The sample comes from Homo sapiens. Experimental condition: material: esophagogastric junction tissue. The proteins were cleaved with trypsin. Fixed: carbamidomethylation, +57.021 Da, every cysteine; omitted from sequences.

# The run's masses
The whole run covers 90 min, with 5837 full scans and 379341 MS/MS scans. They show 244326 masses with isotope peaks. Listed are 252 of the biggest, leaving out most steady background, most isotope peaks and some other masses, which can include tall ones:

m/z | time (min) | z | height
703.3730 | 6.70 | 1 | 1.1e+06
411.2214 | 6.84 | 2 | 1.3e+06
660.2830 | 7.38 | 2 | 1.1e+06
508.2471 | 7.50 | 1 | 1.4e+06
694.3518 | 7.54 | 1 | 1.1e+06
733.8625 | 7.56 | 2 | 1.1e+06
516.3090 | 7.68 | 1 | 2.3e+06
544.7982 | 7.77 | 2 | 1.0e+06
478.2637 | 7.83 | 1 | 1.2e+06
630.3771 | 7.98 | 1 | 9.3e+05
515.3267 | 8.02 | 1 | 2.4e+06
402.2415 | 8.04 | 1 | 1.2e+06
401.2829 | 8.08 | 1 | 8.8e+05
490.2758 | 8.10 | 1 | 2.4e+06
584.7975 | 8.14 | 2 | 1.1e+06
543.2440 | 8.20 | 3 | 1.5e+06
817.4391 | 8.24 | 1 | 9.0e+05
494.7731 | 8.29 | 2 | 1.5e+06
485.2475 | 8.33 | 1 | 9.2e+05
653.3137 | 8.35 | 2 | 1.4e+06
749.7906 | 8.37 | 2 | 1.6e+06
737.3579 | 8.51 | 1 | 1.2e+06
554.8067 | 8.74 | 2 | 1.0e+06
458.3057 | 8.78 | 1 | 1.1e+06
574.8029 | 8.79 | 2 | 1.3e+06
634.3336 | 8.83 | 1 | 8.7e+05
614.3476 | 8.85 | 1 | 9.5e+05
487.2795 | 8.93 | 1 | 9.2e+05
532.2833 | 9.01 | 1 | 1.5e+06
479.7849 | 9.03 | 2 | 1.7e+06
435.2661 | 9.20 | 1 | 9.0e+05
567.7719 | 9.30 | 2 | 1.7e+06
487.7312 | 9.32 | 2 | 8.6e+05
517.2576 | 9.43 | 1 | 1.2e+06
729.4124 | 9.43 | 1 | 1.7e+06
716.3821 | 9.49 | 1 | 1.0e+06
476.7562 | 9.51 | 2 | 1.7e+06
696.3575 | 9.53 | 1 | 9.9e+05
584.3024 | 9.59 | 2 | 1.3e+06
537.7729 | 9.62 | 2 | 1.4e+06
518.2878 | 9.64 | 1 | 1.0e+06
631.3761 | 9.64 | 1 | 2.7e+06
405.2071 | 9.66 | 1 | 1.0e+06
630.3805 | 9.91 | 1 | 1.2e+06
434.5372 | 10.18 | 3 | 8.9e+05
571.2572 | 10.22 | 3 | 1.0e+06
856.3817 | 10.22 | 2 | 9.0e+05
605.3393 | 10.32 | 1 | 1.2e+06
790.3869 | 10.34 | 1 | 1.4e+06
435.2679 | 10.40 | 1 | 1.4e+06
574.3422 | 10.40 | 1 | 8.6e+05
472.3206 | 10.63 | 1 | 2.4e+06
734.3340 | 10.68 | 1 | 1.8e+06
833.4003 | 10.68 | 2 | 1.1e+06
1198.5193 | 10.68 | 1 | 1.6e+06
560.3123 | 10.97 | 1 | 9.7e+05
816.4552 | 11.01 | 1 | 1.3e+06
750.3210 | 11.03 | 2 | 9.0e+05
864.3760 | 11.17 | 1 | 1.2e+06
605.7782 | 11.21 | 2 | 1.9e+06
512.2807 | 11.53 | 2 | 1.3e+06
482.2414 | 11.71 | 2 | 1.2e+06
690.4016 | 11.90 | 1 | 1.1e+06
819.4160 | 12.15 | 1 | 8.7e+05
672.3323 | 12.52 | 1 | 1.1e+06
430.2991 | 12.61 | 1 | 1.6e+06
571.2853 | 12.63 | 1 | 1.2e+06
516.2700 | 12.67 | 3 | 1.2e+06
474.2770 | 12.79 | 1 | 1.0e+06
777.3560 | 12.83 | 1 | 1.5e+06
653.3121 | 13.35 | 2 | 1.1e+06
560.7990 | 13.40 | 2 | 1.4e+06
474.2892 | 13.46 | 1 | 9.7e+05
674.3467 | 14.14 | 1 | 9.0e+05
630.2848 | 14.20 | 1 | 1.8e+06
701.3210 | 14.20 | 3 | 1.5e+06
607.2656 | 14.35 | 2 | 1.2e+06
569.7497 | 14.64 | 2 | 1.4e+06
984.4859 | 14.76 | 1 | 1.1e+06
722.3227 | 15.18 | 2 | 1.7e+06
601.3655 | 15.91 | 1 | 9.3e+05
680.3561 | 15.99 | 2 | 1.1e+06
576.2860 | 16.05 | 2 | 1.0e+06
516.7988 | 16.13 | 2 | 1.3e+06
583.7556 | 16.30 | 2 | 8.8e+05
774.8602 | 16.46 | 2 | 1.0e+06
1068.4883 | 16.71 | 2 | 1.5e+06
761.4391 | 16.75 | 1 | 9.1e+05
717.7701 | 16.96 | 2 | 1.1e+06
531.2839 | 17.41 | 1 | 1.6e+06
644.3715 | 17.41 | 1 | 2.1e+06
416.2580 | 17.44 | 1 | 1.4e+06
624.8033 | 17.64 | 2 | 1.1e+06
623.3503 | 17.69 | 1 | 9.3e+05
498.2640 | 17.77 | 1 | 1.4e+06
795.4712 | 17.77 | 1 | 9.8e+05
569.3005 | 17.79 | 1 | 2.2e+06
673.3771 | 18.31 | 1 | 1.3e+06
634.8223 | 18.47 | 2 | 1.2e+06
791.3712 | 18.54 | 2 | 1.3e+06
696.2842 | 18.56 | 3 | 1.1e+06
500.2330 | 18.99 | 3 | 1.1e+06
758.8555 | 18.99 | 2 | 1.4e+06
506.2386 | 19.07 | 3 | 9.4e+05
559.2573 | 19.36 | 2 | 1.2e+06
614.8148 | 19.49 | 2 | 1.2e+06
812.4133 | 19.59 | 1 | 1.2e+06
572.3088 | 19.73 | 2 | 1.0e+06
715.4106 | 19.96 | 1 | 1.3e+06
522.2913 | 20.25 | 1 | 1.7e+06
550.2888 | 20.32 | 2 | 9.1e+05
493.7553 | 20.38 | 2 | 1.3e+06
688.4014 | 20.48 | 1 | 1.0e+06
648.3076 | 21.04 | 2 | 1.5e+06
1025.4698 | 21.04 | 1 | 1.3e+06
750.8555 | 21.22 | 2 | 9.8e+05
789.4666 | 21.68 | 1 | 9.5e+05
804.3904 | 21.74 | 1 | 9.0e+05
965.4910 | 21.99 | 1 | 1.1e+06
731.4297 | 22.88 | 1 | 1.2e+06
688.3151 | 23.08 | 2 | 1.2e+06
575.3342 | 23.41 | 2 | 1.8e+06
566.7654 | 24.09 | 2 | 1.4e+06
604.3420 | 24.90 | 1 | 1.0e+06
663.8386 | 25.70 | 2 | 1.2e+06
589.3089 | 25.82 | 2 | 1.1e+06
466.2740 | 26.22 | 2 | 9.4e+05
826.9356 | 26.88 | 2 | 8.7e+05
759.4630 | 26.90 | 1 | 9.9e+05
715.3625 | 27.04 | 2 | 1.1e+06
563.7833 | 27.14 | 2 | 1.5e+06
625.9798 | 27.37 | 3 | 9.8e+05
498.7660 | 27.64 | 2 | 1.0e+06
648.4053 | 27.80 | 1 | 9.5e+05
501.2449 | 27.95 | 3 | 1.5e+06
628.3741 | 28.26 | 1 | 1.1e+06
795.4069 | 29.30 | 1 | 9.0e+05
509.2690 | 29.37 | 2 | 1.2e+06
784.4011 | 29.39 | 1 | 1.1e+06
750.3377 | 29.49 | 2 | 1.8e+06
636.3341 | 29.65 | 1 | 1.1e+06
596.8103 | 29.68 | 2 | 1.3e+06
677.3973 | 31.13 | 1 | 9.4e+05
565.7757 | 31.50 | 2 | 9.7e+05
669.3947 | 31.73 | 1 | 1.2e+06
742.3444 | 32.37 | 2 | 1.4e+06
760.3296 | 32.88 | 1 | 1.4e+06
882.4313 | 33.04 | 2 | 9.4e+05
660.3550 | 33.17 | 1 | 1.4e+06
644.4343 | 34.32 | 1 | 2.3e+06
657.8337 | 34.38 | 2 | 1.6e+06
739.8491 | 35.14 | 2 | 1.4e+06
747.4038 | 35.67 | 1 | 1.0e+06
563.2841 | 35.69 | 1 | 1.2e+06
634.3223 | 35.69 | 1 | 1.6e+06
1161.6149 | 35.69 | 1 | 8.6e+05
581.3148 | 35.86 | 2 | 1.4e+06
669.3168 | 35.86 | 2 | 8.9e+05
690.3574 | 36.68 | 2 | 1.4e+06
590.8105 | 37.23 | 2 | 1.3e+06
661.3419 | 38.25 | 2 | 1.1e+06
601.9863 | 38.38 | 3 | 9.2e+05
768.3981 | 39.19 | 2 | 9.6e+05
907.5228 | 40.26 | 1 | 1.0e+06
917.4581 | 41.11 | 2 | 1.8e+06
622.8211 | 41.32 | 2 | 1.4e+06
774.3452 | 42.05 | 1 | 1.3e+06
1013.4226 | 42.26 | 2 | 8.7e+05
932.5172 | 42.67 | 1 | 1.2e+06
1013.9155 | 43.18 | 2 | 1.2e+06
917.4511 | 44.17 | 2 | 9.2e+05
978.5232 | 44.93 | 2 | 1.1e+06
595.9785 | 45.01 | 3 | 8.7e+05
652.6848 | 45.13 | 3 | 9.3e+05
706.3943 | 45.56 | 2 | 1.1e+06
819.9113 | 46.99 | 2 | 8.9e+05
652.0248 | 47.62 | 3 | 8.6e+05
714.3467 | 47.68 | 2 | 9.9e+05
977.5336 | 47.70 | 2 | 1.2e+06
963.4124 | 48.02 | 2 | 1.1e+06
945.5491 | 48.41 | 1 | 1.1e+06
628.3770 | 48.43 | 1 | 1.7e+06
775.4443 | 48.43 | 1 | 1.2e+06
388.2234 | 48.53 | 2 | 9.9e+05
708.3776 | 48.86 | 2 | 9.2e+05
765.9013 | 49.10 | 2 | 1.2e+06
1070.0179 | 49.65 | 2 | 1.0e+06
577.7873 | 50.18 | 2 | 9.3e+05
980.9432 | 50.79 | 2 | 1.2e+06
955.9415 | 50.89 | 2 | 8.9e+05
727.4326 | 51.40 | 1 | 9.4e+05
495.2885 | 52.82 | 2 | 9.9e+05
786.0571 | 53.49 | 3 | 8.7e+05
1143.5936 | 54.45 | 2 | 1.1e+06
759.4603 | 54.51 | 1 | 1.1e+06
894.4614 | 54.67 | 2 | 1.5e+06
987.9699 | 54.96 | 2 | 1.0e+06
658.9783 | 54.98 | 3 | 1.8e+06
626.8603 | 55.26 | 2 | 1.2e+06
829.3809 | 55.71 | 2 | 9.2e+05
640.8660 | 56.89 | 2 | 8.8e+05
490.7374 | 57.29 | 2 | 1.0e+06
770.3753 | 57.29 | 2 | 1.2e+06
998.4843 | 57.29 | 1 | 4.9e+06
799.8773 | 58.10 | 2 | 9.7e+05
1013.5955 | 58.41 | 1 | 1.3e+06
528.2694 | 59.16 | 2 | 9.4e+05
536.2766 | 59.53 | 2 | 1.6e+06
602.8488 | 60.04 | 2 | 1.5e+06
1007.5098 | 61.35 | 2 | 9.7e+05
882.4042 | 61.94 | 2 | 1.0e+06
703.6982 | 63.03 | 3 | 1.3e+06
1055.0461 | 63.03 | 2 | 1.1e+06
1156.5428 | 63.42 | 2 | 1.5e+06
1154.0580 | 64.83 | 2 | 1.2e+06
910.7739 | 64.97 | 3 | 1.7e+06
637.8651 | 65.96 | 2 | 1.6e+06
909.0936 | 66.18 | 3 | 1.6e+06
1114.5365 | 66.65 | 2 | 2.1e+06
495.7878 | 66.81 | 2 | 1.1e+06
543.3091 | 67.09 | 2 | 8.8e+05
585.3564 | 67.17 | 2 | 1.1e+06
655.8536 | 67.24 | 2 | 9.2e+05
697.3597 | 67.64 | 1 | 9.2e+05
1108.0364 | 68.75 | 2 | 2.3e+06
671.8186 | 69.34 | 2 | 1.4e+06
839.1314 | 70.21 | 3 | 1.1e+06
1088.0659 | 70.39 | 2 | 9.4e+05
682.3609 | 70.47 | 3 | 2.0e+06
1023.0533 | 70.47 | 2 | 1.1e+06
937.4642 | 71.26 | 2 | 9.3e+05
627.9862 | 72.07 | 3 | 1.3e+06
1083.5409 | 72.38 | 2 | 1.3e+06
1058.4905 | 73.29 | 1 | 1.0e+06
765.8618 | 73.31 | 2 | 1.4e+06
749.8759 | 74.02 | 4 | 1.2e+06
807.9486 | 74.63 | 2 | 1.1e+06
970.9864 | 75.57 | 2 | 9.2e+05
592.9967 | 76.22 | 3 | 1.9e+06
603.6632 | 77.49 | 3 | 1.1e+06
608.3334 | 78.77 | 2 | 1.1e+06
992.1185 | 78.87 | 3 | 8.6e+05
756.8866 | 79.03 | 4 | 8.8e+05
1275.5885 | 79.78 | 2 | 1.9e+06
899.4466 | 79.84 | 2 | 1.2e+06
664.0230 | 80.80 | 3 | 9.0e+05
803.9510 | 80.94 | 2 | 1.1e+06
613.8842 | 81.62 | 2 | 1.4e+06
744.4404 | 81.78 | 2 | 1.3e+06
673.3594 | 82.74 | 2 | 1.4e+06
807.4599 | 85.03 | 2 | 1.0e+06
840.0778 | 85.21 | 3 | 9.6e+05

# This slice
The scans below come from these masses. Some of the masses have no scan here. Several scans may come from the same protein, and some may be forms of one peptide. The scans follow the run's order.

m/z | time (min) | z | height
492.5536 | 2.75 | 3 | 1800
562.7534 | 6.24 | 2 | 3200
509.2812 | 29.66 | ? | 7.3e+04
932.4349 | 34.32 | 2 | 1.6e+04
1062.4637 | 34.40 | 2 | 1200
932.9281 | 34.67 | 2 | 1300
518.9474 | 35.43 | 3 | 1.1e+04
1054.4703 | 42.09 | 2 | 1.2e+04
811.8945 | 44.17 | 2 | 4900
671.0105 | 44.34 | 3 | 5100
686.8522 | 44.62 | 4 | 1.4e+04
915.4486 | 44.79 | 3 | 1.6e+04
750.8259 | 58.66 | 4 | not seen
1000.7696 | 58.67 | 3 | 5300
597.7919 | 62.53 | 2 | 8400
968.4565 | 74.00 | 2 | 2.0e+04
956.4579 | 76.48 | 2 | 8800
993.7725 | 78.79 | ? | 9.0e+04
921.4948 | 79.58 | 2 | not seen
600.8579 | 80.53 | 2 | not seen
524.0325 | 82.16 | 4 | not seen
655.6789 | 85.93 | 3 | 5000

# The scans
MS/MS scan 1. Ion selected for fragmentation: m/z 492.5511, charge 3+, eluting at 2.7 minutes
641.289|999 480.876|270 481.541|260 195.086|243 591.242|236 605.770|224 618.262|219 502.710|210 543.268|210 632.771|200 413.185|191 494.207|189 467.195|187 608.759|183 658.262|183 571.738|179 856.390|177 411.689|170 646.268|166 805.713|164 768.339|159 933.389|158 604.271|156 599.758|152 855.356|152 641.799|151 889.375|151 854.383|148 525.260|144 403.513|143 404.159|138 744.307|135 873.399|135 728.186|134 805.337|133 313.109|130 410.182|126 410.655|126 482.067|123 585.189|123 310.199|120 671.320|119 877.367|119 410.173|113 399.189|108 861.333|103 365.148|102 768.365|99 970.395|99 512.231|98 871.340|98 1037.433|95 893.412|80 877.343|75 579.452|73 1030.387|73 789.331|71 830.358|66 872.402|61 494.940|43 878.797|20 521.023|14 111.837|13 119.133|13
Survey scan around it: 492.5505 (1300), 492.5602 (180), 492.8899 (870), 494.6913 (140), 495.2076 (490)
Possible peptides:
#1 GHAGGSHSNQHQMK 0.99
Fragment assignments:
b2: 195.09
b6: 467.20
y4-H2O: 525.26
y4: 543.27
b12-NH3^2: 591.24
b12^2: 599.76
y11^2: 605.77
y12-NH3^2: 632.77
y12^2: 641.29
y5: 671.32
y6-NH3: 768.34
b9: 805.34
y7-H2O: 854.38
y7: 872.40
b10: 933.39

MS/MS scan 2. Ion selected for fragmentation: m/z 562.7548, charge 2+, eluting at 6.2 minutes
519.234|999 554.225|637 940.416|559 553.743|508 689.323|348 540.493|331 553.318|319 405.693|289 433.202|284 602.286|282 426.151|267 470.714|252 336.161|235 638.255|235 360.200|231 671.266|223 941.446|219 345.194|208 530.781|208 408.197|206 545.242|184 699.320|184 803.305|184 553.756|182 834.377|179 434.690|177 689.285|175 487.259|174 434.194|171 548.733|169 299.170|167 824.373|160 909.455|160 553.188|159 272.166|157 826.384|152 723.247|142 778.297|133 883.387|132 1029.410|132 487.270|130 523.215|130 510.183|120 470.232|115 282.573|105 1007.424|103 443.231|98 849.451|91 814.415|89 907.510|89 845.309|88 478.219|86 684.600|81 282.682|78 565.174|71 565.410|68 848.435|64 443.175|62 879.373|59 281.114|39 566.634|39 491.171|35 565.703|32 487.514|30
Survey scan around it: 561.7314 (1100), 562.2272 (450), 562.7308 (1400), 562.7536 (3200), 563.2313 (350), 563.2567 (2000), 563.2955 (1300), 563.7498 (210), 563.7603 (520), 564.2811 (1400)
Possible peptides:
#1 SPGGHSDGASPR 0.99
Fragment assignments:
y2: 272.17
y7-H2O^2: 336.16
y9-H2O^2: 433.20
y5-NH3: 470.23
y10^2: 470.71
y5: 487.26
y11^2: 519.23
b6: 523.22
p-H2O^2: 553.76
y6: 602.29
b7: 638.26
y7: 689.32
y8: 826.38
y9: 883.39
y10: 940.42

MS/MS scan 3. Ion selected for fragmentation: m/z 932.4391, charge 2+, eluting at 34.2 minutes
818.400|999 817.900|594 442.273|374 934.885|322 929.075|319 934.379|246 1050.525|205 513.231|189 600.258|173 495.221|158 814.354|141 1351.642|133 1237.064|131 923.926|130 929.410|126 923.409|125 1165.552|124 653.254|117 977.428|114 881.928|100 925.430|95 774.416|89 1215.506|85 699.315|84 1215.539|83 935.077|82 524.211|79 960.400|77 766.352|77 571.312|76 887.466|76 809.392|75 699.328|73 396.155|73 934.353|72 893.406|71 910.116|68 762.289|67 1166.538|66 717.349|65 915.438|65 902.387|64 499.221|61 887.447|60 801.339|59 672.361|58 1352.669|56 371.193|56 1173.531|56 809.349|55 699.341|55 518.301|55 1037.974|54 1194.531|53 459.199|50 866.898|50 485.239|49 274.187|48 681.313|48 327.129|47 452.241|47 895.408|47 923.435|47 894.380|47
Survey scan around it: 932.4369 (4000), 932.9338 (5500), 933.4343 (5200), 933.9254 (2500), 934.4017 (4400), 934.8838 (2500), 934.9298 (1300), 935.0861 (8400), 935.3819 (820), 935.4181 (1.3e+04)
Possible peptides:
#1 NDPSVSVDYNTTEPAVR 0.99
Fragment assignments:
y2: 274.19
b3: 327.13
internal PSVS: 371.19
b4-H2O: 396.16
y4: 442.27
b5-H2O: 495.22
b5: 513.23
y5: 571.31
b6: 600.26
y6: 672.36
b7-H2O: 681.31
b7: 699.33
y13-NH3^2: 717.35
y15-NH3^2: 809.39
b8: 814.35
y15^2: 817.90
y15^2 iso1: 818.40
y16-NH3^2: 866.90
y8: 887.47
p-H2O^2: 923.44
p-NH3^2: 923.93
b9-NH3: 960.40
b9: 977.43
y9: 1050.53
y10: 1165.55
y12: 1351.64

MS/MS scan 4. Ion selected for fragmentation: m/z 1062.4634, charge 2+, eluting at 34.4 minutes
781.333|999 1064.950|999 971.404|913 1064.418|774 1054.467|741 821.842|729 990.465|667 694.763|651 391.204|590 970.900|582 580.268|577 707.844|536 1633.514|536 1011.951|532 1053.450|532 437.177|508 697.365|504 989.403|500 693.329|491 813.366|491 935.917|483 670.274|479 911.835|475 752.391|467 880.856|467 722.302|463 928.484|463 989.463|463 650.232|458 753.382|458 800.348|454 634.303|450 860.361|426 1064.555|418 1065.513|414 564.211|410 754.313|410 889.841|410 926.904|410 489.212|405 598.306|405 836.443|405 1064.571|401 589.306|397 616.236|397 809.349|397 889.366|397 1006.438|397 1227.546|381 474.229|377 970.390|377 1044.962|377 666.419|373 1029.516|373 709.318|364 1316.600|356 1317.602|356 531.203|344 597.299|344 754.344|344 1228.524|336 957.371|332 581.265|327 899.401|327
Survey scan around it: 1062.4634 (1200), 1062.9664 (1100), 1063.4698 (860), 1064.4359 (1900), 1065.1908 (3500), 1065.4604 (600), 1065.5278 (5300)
Possible peptides:
#1 LAYGGYEGSPQGYAEASM[Oxidation]EK 0.90
Fragment assignments:
y5: 581.27
b7: 754.34
y7: 781.33
y16^2: 860.36
y18^2: 970.39
y18^2 iso1: 970.90
y18^2 iso2: 971.40
p-H2O^2: 1053.45

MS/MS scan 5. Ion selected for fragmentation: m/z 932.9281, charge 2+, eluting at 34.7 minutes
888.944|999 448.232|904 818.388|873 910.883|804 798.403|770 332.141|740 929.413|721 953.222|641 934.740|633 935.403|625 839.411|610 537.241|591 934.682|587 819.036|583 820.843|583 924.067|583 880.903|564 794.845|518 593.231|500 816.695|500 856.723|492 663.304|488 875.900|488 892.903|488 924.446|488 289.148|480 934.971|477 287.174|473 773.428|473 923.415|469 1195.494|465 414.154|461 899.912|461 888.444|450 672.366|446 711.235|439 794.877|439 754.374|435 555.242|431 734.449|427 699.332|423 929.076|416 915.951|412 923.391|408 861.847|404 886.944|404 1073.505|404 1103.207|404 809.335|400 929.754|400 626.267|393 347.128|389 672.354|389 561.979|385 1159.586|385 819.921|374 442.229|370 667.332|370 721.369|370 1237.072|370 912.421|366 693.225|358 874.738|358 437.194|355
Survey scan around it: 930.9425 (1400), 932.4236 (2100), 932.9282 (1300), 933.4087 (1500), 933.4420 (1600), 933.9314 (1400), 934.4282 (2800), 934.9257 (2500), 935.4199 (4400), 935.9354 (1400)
Compared with scan 3, the neutral mass is about 0.98 Da heavier. Recurring here: that scan's b7 and y6. Moved by the same mass, divided by the ion's charge: that scan's y8 to 888.44, y15^2 to 818.39.
Possible peptides:
#1 NDPSVSVDYN[Deamidated]TTEPAVR 0.50
Fragment assignments:
b4: 414.15
y6: 672.37
b7: 699.33
y7: 773.43
y15^2: 818.39
y16^2: 875.90
y8: 888.44

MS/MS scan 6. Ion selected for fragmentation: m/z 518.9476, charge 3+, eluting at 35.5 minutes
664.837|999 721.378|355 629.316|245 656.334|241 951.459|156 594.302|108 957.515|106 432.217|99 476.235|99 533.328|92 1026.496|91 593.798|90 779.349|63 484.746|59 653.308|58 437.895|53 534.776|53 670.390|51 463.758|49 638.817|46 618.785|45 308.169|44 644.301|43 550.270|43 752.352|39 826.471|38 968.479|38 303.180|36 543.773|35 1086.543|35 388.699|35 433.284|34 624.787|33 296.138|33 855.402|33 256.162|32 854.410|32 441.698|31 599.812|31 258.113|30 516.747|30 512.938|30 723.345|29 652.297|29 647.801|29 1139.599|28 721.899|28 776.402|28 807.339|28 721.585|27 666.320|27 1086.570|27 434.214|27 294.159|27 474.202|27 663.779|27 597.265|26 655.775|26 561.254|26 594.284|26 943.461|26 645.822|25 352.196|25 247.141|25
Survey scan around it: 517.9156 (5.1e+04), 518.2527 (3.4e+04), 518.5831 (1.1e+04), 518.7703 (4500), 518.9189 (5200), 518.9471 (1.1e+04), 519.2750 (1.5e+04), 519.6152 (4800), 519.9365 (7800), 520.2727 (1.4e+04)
Possible peptides:
#1 ILAAAFPARPDEQR 0.99
Fragment assignments:
internal LAA: 256.16
y3: 432.22
y8-NH3^2: 476.24
y8^2: 484.75
y10^2: 593.80
y10^2 iso1: 594.30
y11^2: 629.32
y5: 644.30
y12^2: 664.84
internal PARPDE: 666.32
y13^2: 721.38
y7-NH3: 854.41
y8-NH3: 951.46
y8: 968.48

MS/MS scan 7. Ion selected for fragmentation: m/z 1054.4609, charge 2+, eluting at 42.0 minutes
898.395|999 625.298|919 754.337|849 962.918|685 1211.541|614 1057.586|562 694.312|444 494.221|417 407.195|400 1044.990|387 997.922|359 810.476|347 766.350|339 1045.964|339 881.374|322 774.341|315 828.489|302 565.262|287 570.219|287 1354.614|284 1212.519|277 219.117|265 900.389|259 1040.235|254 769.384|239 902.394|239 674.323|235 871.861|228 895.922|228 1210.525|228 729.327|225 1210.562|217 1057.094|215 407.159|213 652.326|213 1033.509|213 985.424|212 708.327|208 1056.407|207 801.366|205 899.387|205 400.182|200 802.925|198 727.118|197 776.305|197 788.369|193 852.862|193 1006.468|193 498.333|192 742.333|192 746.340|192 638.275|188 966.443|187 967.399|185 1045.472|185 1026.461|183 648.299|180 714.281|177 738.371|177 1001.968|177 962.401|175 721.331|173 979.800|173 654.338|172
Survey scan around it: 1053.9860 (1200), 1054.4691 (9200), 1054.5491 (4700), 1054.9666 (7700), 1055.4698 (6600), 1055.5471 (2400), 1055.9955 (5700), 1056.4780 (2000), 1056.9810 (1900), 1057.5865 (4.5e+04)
Compared with scan 4, the neutral mass is about 16.01 Da lighter. The peaks in common include scan 4's b7. Shifted by that mass, divided by the ion's charge: scan 4's y5 to 565.26, y18^2 to 962.40.
Possible peptides:
#1 LAYGGYEGSPQGYAEASMEK 0.99
Fragment assignments:
y3: 407.20
y4: 494.22
y5: 565.26
b6: 625.30
y6: 694.31
y14^2: 742.33
b7: 754.34
y17-H2O^2: 871.86
b9: 898.40
y18^2: 962.40
y9: 985.42
y19^2: 997.92
p-H2O^2: 1045.47
p-NH3^2: 1045.96
y11: 1210.53
y13: 1354.61

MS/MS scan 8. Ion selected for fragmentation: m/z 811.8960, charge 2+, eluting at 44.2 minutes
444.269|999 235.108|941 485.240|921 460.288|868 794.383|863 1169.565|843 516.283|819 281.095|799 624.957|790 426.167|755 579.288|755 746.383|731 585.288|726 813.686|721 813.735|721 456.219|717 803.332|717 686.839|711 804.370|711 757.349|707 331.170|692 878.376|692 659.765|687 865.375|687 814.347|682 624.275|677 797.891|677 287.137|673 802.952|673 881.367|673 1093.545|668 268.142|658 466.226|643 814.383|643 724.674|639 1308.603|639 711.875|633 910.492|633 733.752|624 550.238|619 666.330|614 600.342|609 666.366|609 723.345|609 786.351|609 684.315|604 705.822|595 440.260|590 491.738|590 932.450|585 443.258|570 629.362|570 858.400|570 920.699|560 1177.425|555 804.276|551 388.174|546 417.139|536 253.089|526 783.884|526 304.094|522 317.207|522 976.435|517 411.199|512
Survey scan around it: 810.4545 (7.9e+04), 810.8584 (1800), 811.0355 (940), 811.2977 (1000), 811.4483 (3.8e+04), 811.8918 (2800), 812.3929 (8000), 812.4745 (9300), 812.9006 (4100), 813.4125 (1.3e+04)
Possible peptides:
#1 TFDSSDEVILKPTGN 0.60
Fragment assignments:
y5: 516.28
y6: 629.36
b8: 881.37
b9-H2O: 976.44

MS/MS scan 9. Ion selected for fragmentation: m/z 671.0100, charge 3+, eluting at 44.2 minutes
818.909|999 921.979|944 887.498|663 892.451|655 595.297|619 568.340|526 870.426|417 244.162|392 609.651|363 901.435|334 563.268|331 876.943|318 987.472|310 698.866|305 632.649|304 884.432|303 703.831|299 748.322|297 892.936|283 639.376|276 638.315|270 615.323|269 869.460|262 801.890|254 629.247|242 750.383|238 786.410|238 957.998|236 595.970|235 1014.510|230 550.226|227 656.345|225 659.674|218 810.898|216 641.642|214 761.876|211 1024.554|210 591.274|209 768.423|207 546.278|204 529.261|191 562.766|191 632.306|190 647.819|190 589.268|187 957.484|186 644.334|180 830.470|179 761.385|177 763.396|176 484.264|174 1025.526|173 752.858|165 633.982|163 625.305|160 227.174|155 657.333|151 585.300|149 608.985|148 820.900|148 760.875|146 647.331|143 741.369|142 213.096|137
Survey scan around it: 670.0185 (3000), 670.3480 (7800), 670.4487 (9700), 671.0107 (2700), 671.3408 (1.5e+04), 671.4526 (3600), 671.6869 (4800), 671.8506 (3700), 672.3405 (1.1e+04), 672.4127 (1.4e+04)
Possible peptides:
#1 VQFHTCTIHGPQLTFPK 0.99
Fragment assignments:
y2: 244.16
y14^3: 546.28
b9^2: 562.77
b10^2: 591.27
b5-H2O: 595.30
b12^2: 703.83
y13-H2O^2: 741.37
y13^2: 750.38
b14-H2O^2: 801.89
b14^2: 810.90
y14^2: 818.91
y7: 830.47
b15^2: 884.43
y8: 887.50
y15^2: 892.45
b8: 987.47
y9: 1024.55

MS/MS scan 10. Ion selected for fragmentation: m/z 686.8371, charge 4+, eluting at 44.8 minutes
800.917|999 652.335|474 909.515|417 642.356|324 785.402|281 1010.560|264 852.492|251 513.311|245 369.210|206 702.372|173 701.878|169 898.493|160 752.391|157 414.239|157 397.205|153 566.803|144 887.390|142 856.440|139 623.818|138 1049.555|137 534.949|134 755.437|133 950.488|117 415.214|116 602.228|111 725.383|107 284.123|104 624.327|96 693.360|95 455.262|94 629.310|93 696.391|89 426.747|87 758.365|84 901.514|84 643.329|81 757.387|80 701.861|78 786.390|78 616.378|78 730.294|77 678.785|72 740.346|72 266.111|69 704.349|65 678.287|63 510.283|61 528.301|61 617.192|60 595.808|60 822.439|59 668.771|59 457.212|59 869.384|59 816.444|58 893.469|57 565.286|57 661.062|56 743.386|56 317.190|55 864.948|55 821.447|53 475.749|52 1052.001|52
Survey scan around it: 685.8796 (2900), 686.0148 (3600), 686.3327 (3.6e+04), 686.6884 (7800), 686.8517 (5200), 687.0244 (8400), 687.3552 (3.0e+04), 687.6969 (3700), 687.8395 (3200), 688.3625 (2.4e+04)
Possible peptides:
#1 ETAILDDEEQPTVGGGPHLGVYPGHR 0.99
Fragment assignments:
b3-H2O: 284.12
y11^3: 397.21
b4: 415.21
b5-H2O: 510.28
b5: 528.30
y10^2: 566.80
y12^2: 623.82
y5: 629.31
b6: 643.33
y13^2: 652.34
y14-NH3^2: 693.36
y14^2: 701.88
b7-H2O: 740.35
y15-H2O^2: 743.39
y15^2: 752.39
b7: 758.37
y7: 785.40
y16^2: 800.92
y17-NH3^2: 856.44
y17^2: 864.95
b8-H2O: 869.38
b8: 887.39
y8: 898.49

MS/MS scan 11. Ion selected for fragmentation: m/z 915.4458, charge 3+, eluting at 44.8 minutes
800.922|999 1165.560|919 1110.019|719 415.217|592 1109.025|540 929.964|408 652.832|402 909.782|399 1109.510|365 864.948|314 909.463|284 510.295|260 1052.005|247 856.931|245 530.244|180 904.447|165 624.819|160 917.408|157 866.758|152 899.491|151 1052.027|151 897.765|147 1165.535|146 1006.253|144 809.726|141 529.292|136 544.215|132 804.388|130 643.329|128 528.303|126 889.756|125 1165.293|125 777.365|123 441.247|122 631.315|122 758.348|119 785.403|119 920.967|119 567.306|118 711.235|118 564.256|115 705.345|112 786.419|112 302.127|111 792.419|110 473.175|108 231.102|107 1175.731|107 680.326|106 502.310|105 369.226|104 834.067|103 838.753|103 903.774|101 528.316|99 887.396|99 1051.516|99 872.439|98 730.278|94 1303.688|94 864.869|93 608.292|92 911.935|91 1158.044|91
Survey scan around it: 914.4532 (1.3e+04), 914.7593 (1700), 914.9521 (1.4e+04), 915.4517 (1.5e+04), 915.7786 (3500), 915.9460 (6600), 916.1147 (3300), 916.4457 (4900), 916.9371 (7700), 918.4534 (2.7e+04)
Same neutral mass as scan 10, in a different charge state and at about the same time. Recurring here: scan 10's b4, b5, b6, b7, b8, y7, y16^2 and y17^2.
Possible peptides:
#1 ETAILDDEEQPTVGGGPHLGVYPGHR 0.90
Fragment assignments:
b4: 415.22
b5-H2O: 510.30
b5: 528.30
b6: 643.33
b7: 758.35
y7: 785.40
y16-NH3^2: 792.42
y16^2: 800.92
y24^3: 838.75
y17^2: 864.95
b8: 887.40
p-NH3^3: 909.78
y18-NH3^2: 920.97
y20^2: 1051.52
y21^2: 1109.03
y22^2: 1165.56

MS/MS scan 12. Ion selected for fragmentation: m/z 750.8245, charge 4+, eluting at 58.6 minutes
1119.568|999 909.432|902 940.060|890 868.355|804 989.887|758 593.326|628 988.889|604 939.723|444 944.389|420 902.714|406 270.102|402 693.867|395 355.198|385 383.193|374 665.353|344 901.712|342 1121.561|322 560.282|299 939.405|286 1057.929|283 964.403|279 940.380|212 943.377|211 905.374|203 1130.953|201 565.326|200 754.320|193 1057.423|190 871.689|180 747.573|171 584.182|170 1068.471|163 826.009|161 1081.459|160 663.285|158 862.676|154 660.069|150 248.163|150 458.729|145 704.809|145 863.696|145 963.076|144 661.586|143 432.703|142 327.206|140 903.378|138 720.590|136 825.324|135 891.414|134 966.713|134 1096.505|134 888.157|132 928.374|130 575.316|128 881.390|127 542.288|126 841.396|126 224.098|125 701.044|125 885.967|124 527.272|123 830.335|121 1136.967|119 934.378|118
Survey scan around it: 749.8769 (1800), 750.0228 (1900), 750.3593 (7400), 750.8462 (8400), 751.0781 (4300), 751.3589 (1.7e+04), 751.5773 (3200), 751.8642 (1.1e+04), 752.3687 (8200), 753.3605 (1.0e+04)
Possible peptides:
#1 LANVENVFHPVECSYCHSESMMGFR 0.90
Fragment assignments:
b5: 527.27
y18^3: 754.32
y21^3: 868.36
y23^3: 939.41
y15^2: 940.38
y8: 944.39
y24^3: 963.08
y16^2: 988.89
y17^2: 1057.42
y17^2 iso1: 1057.93
y9: 1081.46
b10: 1121.56
y18^2: 1130.95

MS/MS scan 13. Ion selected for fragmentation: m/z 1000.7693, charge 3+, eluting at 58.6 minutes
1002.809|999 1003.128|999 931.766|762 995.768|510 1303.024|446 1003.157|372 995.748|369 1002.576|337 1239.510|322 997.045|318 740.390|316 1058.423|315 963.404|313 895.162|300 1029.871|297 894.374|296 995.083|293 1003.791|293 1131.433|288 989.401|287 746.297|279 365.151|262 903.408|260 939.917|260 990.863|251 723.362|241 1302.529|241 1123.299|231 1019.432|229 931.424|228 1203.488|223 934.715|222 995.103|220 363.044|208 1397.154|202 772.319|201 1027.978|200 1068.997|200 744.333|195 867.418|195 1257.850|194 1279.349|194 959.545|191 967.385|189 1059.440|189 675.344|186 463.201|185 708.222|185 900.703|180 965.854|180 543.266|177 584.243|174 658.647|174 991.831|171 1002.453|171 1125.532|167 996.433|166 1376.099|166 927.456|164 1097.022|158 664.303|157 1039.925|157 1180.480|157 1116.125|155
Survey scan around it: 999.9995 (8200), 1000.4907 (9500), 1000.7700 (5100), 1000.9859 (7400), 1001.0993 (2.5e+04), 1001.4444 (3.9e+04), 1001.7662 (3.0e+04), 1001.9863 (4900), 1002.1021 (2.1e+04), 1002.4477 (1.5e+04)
Possible peptides:
#1 LANVENVFHPVECSYCHSESMMGFR 0.60
#2 GMDSCFQPTPHTQHWPRGRLVECM[Oxidation]G 0.05
Fragment assignments (first sequence):
b12^2: 675.34
b7-NH3: 723.36
b7: 740.39
y12^2: 746.30
p-NH3^3: 995.08
y19^2: 1180.48
b22-H2O^2: 1302.53
b22-NH3^2: 1303.02

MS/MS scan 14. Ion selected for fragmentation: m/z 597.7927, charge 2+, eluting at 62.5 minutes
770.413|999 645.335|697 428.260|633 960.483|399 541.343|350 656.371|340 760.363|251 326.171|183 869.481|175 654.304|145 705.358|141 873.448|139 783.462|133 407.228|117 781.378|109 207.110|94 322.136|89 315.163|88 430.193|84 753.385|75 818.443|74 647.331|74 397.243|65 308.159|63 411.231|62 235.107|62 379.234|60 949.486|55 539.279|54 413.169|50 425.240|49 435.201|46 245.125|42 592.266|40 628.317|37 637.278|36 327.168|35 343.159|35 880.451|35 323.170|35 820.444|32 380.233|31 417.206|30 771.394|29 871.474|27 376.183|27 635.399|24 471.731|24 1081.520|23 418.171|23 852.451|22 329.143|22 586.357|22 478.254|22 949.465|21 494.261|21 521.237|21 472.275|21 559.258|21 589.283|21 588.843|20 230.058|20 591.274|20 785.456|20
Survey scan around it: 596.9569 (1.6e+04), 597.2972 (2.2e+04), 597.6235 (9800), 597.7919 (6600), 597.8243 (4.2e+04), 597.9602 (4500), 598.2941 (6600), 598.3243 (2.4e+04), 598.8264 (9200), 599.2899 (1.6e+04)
Possible peptides:
#1 SFSLDPLMER 0.99
Fragment assignments:
a2: 207.11
b2: 235.11
b3: 322.14
y5^2: 323.17
internal LDP: 326.17
b4-H2O: 417.21
y3-NH3: 418.17
y3: 435.20
y8-H2O^2: 471.73
p-NH3^2: 589.28
y5-NH3: 628.32
y5: 645.34
y6: 760.36
y7: 873.45
y8: 960.48

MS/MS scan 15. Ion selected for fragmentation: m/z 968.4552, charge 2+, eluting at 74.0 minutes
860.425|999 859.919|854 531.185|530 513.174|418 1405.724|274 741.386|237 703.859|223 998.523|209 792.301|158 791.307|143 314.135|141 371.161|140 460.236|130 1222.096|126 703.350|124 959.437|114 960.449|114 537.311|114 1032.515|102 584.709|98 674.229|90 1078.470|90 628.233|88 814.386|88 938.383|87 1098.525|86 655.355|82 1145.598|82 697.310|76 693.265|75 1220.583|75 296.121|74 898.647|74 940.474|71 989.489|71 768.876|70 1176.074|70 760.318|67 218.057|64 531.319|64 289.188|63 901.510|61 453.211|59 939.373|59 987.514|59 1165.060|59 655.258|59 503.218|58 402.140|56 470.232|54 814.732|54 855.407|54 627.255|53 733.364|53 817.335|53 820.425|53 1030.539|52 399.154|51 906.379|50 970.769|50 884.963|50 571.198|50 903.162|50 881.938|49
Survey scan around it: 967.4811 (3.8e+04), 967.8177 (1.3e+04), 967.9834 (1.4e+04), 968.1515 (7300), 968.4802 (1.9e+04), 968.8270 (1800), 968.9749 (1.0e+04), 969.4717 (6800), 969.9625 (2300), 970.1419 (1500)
Possible peptides:
#1 GCPSEPYFGSLSALVSQH 0.99
Fragment assignments:
b2: 218.06
internal PSE-H2O: 296.12
internal PSE: 314.14
y3: 371.16
b4: 402.14
y4-NH3: 453.21
y4: 470.23
b5-H2O: 513.17
b5: 531.19
b6: 628.23
y13^2: 703.35
y7: 741.39
b7: 791.31
y16^2: 859.92
y16^2 iso1: 860.43
b8: 938.38
p-H2O^2: 959.44
y10: 998.52
y11: 1145.60
y13: 1405.72

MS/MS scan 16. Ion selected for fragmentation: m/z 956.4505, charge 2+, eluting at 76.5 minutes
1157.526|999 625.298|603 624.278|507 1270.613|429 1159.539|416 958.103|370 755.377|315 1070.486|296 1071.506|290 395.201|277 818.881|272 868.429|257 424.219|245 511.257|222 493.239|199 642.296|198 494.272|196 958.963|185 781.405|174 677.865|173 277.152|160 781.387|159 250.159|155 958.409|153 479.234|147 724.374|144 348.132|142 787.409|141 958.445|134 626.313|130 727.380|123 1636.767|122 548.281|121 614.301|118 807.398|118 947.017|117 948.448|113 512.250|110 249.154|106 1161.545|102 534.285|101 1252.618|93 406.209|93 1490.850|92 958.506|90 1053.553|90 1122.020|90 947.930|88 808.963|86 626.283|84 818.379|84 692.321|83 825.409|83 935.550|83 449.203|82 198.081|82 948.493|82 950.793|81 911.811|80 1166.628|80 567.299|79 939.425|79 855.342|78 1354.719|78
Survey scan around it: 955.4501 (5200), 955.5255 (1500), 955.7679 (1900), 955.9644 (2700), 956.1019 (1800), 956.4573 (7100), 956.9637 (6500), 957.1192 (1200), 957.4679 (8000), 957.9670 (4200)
Possible peptides:
#1 YIFSMISDSSGVMVYGR 0.99
Fragment assignments:
b2: 277.15
y3: 395.20
b3-H2O: 406.21
b3: 424.22
internal IFSM: 479.23
b4-H2O: 493.24
y4: 494.27
b4: 511.26
a5: 614.30
b5-H2O: 624.28
b5: 642.30
y13-H2O^2: 692.32
y6: 724.37
a6: 727.38
b6: 755.38
y7: 781.41
y15^2: 818.38
y8: 868.43
b8-H2O: 939.43
p-NH3^2: 947.93
y10: 1070.49
y11: 1157.53
y12-H2O: 1252.62
y12: 1270.61

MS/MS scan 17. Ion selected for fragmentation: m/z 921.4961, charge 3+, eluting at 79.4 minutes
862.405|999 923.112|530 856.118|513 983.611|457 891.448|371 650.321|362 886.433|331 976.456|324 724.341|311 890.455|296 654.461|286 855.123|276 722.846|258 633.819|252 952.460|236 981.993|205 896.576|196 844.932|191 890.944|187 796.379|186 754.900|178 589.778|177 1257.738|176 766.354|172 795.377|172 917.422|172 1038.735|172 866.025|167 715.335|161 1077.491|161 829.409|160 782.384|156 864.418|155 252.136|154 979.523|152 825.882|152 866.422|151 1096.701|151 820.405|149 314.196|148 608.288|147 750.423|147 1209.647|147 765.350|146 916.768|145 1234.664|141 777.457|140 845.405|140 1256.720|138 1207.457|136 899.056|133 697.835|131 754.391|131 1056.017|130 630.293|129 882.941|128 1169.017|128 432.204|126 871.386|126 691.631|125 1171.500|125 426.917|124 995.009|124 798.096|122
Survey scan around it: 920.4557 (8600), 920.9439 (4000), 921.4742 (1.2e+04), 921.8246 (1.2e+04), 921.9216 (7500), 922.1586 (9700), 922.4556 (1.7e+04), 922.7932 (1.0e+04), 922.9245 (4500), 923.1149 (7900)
Possible peptides:
#1 TSGVYHIAGPGPQQLCISLEPALLLK 0.85
Fragment assignments:
y6: 654.46
b8: 829.41
b9: 886.43
b17^2: 890.46
y8: 896.58
b19-NH3^2: 981.99
y9: 983.61
y10: 1096.70
y22^2: 1209.65
y11: 1256.72

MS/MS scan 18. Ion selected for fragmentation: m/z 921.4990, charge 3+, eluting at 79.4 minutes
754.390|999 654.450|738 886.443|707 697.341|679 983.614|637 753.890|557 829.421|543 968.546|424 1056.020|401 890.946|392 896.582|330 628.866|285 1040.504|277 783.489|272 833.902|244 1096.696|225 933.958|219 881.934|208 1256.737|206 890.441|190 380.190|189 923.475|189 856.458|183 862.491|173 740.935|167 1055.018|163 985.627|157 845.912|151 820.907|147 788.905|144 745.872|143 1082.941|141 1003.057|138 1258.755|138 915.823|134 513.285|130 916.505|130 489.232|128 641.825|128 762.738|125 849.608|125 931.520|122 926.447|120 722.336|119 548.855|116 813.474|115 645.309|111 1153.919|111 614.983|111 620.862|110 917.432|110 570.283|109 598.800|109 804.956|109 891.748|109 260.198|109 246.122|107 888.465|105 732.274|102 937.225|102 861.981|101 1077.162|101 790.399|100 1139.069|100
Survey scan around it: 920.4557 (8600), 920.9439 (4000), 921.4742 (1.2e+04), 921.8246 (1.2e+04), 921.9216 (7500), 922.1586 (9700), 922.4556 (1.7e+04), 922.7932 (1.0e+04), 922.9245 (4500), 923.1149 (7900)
The same precursor as scan 17 and at about the same time. Recurring here: that scan's b8, b9, b17^2, y6, y8, y9, y10 and y11.
Possible peptides:
#1 TSGVYHIAGPGPQQLCISLEPALLLK 0.99
Fragment assignments:
y2: 260.20
internal PGPQ: 380.19
internal VYHI: 513.29
y10^2: 548.86
y11^2: 628.87
b6: 645.31
y6: 654.45
b14^2: 697.34
y13-NH3^2: 740.94
b15^2: 753.89
b15^2 iso1: 754.39
y7: 783.49
y14-NH3^2: 804.96
y14^2: 813.47
b8: 829.42
b16^2: 833.90
y15^2: 861.98
b17-NH3^2: 881.93
b9: 886.44
b17^2: 890.44
b17^2 iso1: 890.95
y8: 896.58
p-NH3^3: 915.82
b18^2: 933.96
y9: 983.61
y19^2: 1003.06
b11: 1040.50
b20^2: 1055.02
y10: 1096.70
b22^2: 1139.07
y11: 1256.74

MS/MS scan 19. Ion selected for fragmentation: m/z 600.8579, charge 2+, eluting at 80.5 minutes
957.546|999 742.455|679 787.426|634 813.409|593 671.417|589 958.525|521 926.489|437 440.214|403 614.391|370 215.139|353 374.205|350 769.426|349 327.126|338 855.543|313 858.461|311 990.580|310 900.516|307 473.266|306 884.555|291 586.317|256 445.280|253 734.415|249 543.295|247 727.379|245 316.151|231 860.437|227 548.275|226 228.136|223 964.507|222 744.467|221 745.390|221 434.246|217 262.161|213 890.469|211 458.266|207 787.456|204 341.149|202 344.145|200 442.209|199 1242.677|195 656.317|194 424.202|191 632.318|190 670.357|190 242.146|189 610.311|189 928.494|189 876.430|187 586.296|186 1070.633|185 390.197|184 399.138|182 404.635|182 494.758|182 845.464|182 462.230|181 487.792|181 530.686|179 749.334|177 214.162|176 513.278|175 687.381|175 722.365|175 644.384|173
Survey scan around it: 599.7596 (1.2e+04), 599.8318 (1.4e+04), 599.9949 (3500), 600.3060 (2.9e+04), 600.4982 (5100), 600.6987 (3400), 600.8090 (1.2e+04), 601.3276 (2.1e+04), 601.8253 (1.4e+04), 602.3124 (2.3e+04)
Possible peptides: no confident match

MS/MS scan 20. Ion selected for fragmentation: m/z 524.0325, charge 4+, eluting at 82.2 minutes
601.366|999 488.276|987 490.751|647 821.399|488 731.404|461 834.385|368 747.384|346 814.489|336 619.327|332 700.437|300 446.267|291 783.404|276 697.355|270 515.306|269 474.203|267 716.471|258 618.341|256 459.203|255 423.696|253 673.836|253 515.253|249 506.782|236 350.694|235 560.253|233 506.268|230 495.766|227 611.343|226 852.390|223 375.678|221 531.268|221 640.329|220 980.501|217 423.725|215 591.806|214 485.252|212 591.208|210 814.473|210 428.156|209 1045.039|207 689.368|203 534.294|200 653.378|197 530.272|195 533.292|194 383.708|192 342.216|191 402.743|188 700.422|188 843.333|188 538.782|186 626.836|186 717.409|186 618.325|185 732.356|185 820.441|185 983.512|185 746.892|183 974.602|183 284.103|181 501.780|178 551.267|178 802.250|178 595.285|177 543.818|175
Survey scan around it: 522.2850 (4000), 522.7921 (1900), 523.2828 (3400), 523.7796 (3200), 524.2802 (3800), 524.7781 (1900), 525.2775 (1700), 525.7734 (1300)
Possible peptides:
#1 KCNLHLVDIWNVIEALR 0.90
Fragment assignments:
y3-NH3: 342.22
b6^2: 383.71
y4: 488.28
b8^2: 490.75
b9-NH3^2: 538.78
y5: 601.37
b10^2: 640.33
b11^2: 697.36
y6: 700.44
b12^2: 746.89
y7: 814.47
b8: 980.50
y8-NH3: 983.51

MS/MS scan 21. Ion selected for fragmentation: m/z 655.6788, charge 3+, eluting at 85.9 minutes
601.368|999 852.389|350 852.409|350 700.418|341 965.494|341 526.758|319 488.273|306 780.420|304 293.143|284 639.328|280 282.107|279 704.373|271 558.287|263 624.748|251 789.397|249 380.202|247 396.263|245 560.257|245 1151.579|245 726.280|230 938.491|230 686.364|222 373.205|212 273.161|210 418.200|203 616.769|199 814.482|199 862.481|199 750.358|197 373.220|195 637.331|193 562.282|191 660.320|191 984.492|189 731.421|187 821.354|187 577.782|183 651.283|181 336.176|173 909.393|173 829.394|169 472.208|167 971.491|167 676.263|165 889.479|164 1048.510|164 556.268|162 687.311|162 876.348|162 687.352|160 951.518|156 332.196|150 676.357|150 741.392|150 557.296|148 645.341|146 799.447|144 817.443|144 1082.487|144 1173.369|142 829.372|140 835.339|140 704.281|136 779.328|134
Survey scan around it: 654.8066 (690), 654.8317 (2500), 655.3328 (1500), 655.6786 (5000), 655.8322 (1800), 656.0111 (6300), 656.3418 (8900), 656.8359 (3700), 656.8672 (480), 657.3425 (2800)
Compared with scan 20, this peptide measures about 128.09 Da lighter. The peaks in common include that scan's y5 and y7. Shifted by that mass: that scan's b8 to 852.41 (b7 here).
Possible peptides:
#1 CNLHLVDIWNVIEALR 0.90
Fragment assignments:
b7-NH3^2: 418.20
y5: 601.37
y7: 814.48
b7: 852.41
b8: 965.49
b9: 1151.58

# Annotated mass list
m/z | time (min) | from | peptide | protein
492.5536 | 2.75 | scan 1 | GHAGGSHSNQHQMK | DTNA
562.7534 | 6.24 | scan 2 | SPGGHSDGASPR | TNS2
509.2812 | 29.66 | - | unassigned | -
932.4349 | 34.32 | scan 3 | NDPSVSVDYNTTEPAVR | TNS2
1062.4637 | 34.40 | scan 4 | LAYGGYEGSPQGYAEASM[Oxidation]EK | TNS2
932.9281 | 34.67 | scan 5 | NDPSVSVDYN[Deamidated]TTEPAVR (uncertain) | TNS2, if the peptide is right
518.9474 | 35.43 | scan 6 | ILAAAFPARPDEQR | TNS2
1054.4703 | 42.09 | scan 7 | LAYGGYEGSPQGYAEASMEK | TNS2
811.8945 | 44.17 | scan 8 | TFDSSDEVILKPTGN (uncertain) | PHF8, if the peptide is right
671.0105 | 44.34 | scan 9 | VQFHTCTIHGPQLTFPK | TNS2
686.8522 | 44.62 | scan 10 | ETAILDDEEQPTVGGGPHLGVYPGHR | TNS2
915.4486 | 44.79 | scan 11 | ETAILDDEEQPTVGGGPHLGVYPGHR | TNS2
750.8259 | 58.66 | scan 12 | LANVENVFHPVECSYCHSESMMGFR | DTNA
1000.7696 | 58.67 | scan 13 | LANVENVFHPVECSYCHSESMMGFR (uncertain) | DTNA, if the peptide is right
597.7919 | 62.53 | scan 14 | SFSLDPLMER | TNS2
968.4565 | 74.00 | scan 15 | GCPSEPYFGSLSALVSQH | TNS2
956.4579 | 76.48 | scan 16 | YIFSMISDSSGVMVYGR | DTNA
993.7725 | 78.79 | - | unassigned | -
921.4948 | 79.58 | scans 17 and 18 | TSGVYHIAGPGPQQLCISLEPALLLK | TNS2
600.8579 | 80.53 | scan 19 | unassigned | -
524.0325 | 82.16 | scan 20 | KCNLHLVDIWNVIEALR | DTNA
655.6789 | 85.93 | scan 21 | CNLHLVDIWNVIEALR | DTNA

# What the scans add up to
- Scans 1, 12, 16, 20 and 21: 5 peptides of Dystrobrevin alpha (DTNA, Q9Y4J8). These scans cover residues 47-63, 150-166, 231-255 and 274-287 of its 743 residues. Scan 13 may belong here too.
- Scans 2, 3, 4, 6, 7, 9, 10, 11, 14, 15, 17 and 18: 9 peptides of Tensin-2 (TNS2, Q63HR2). These scans cover residues 118-127, 140-153, 336-361, 384-400, 436-452, 560-585, 621-640, 991-1002 and 1215-1232 of its 1409 residues. Scan 5 may belong here too.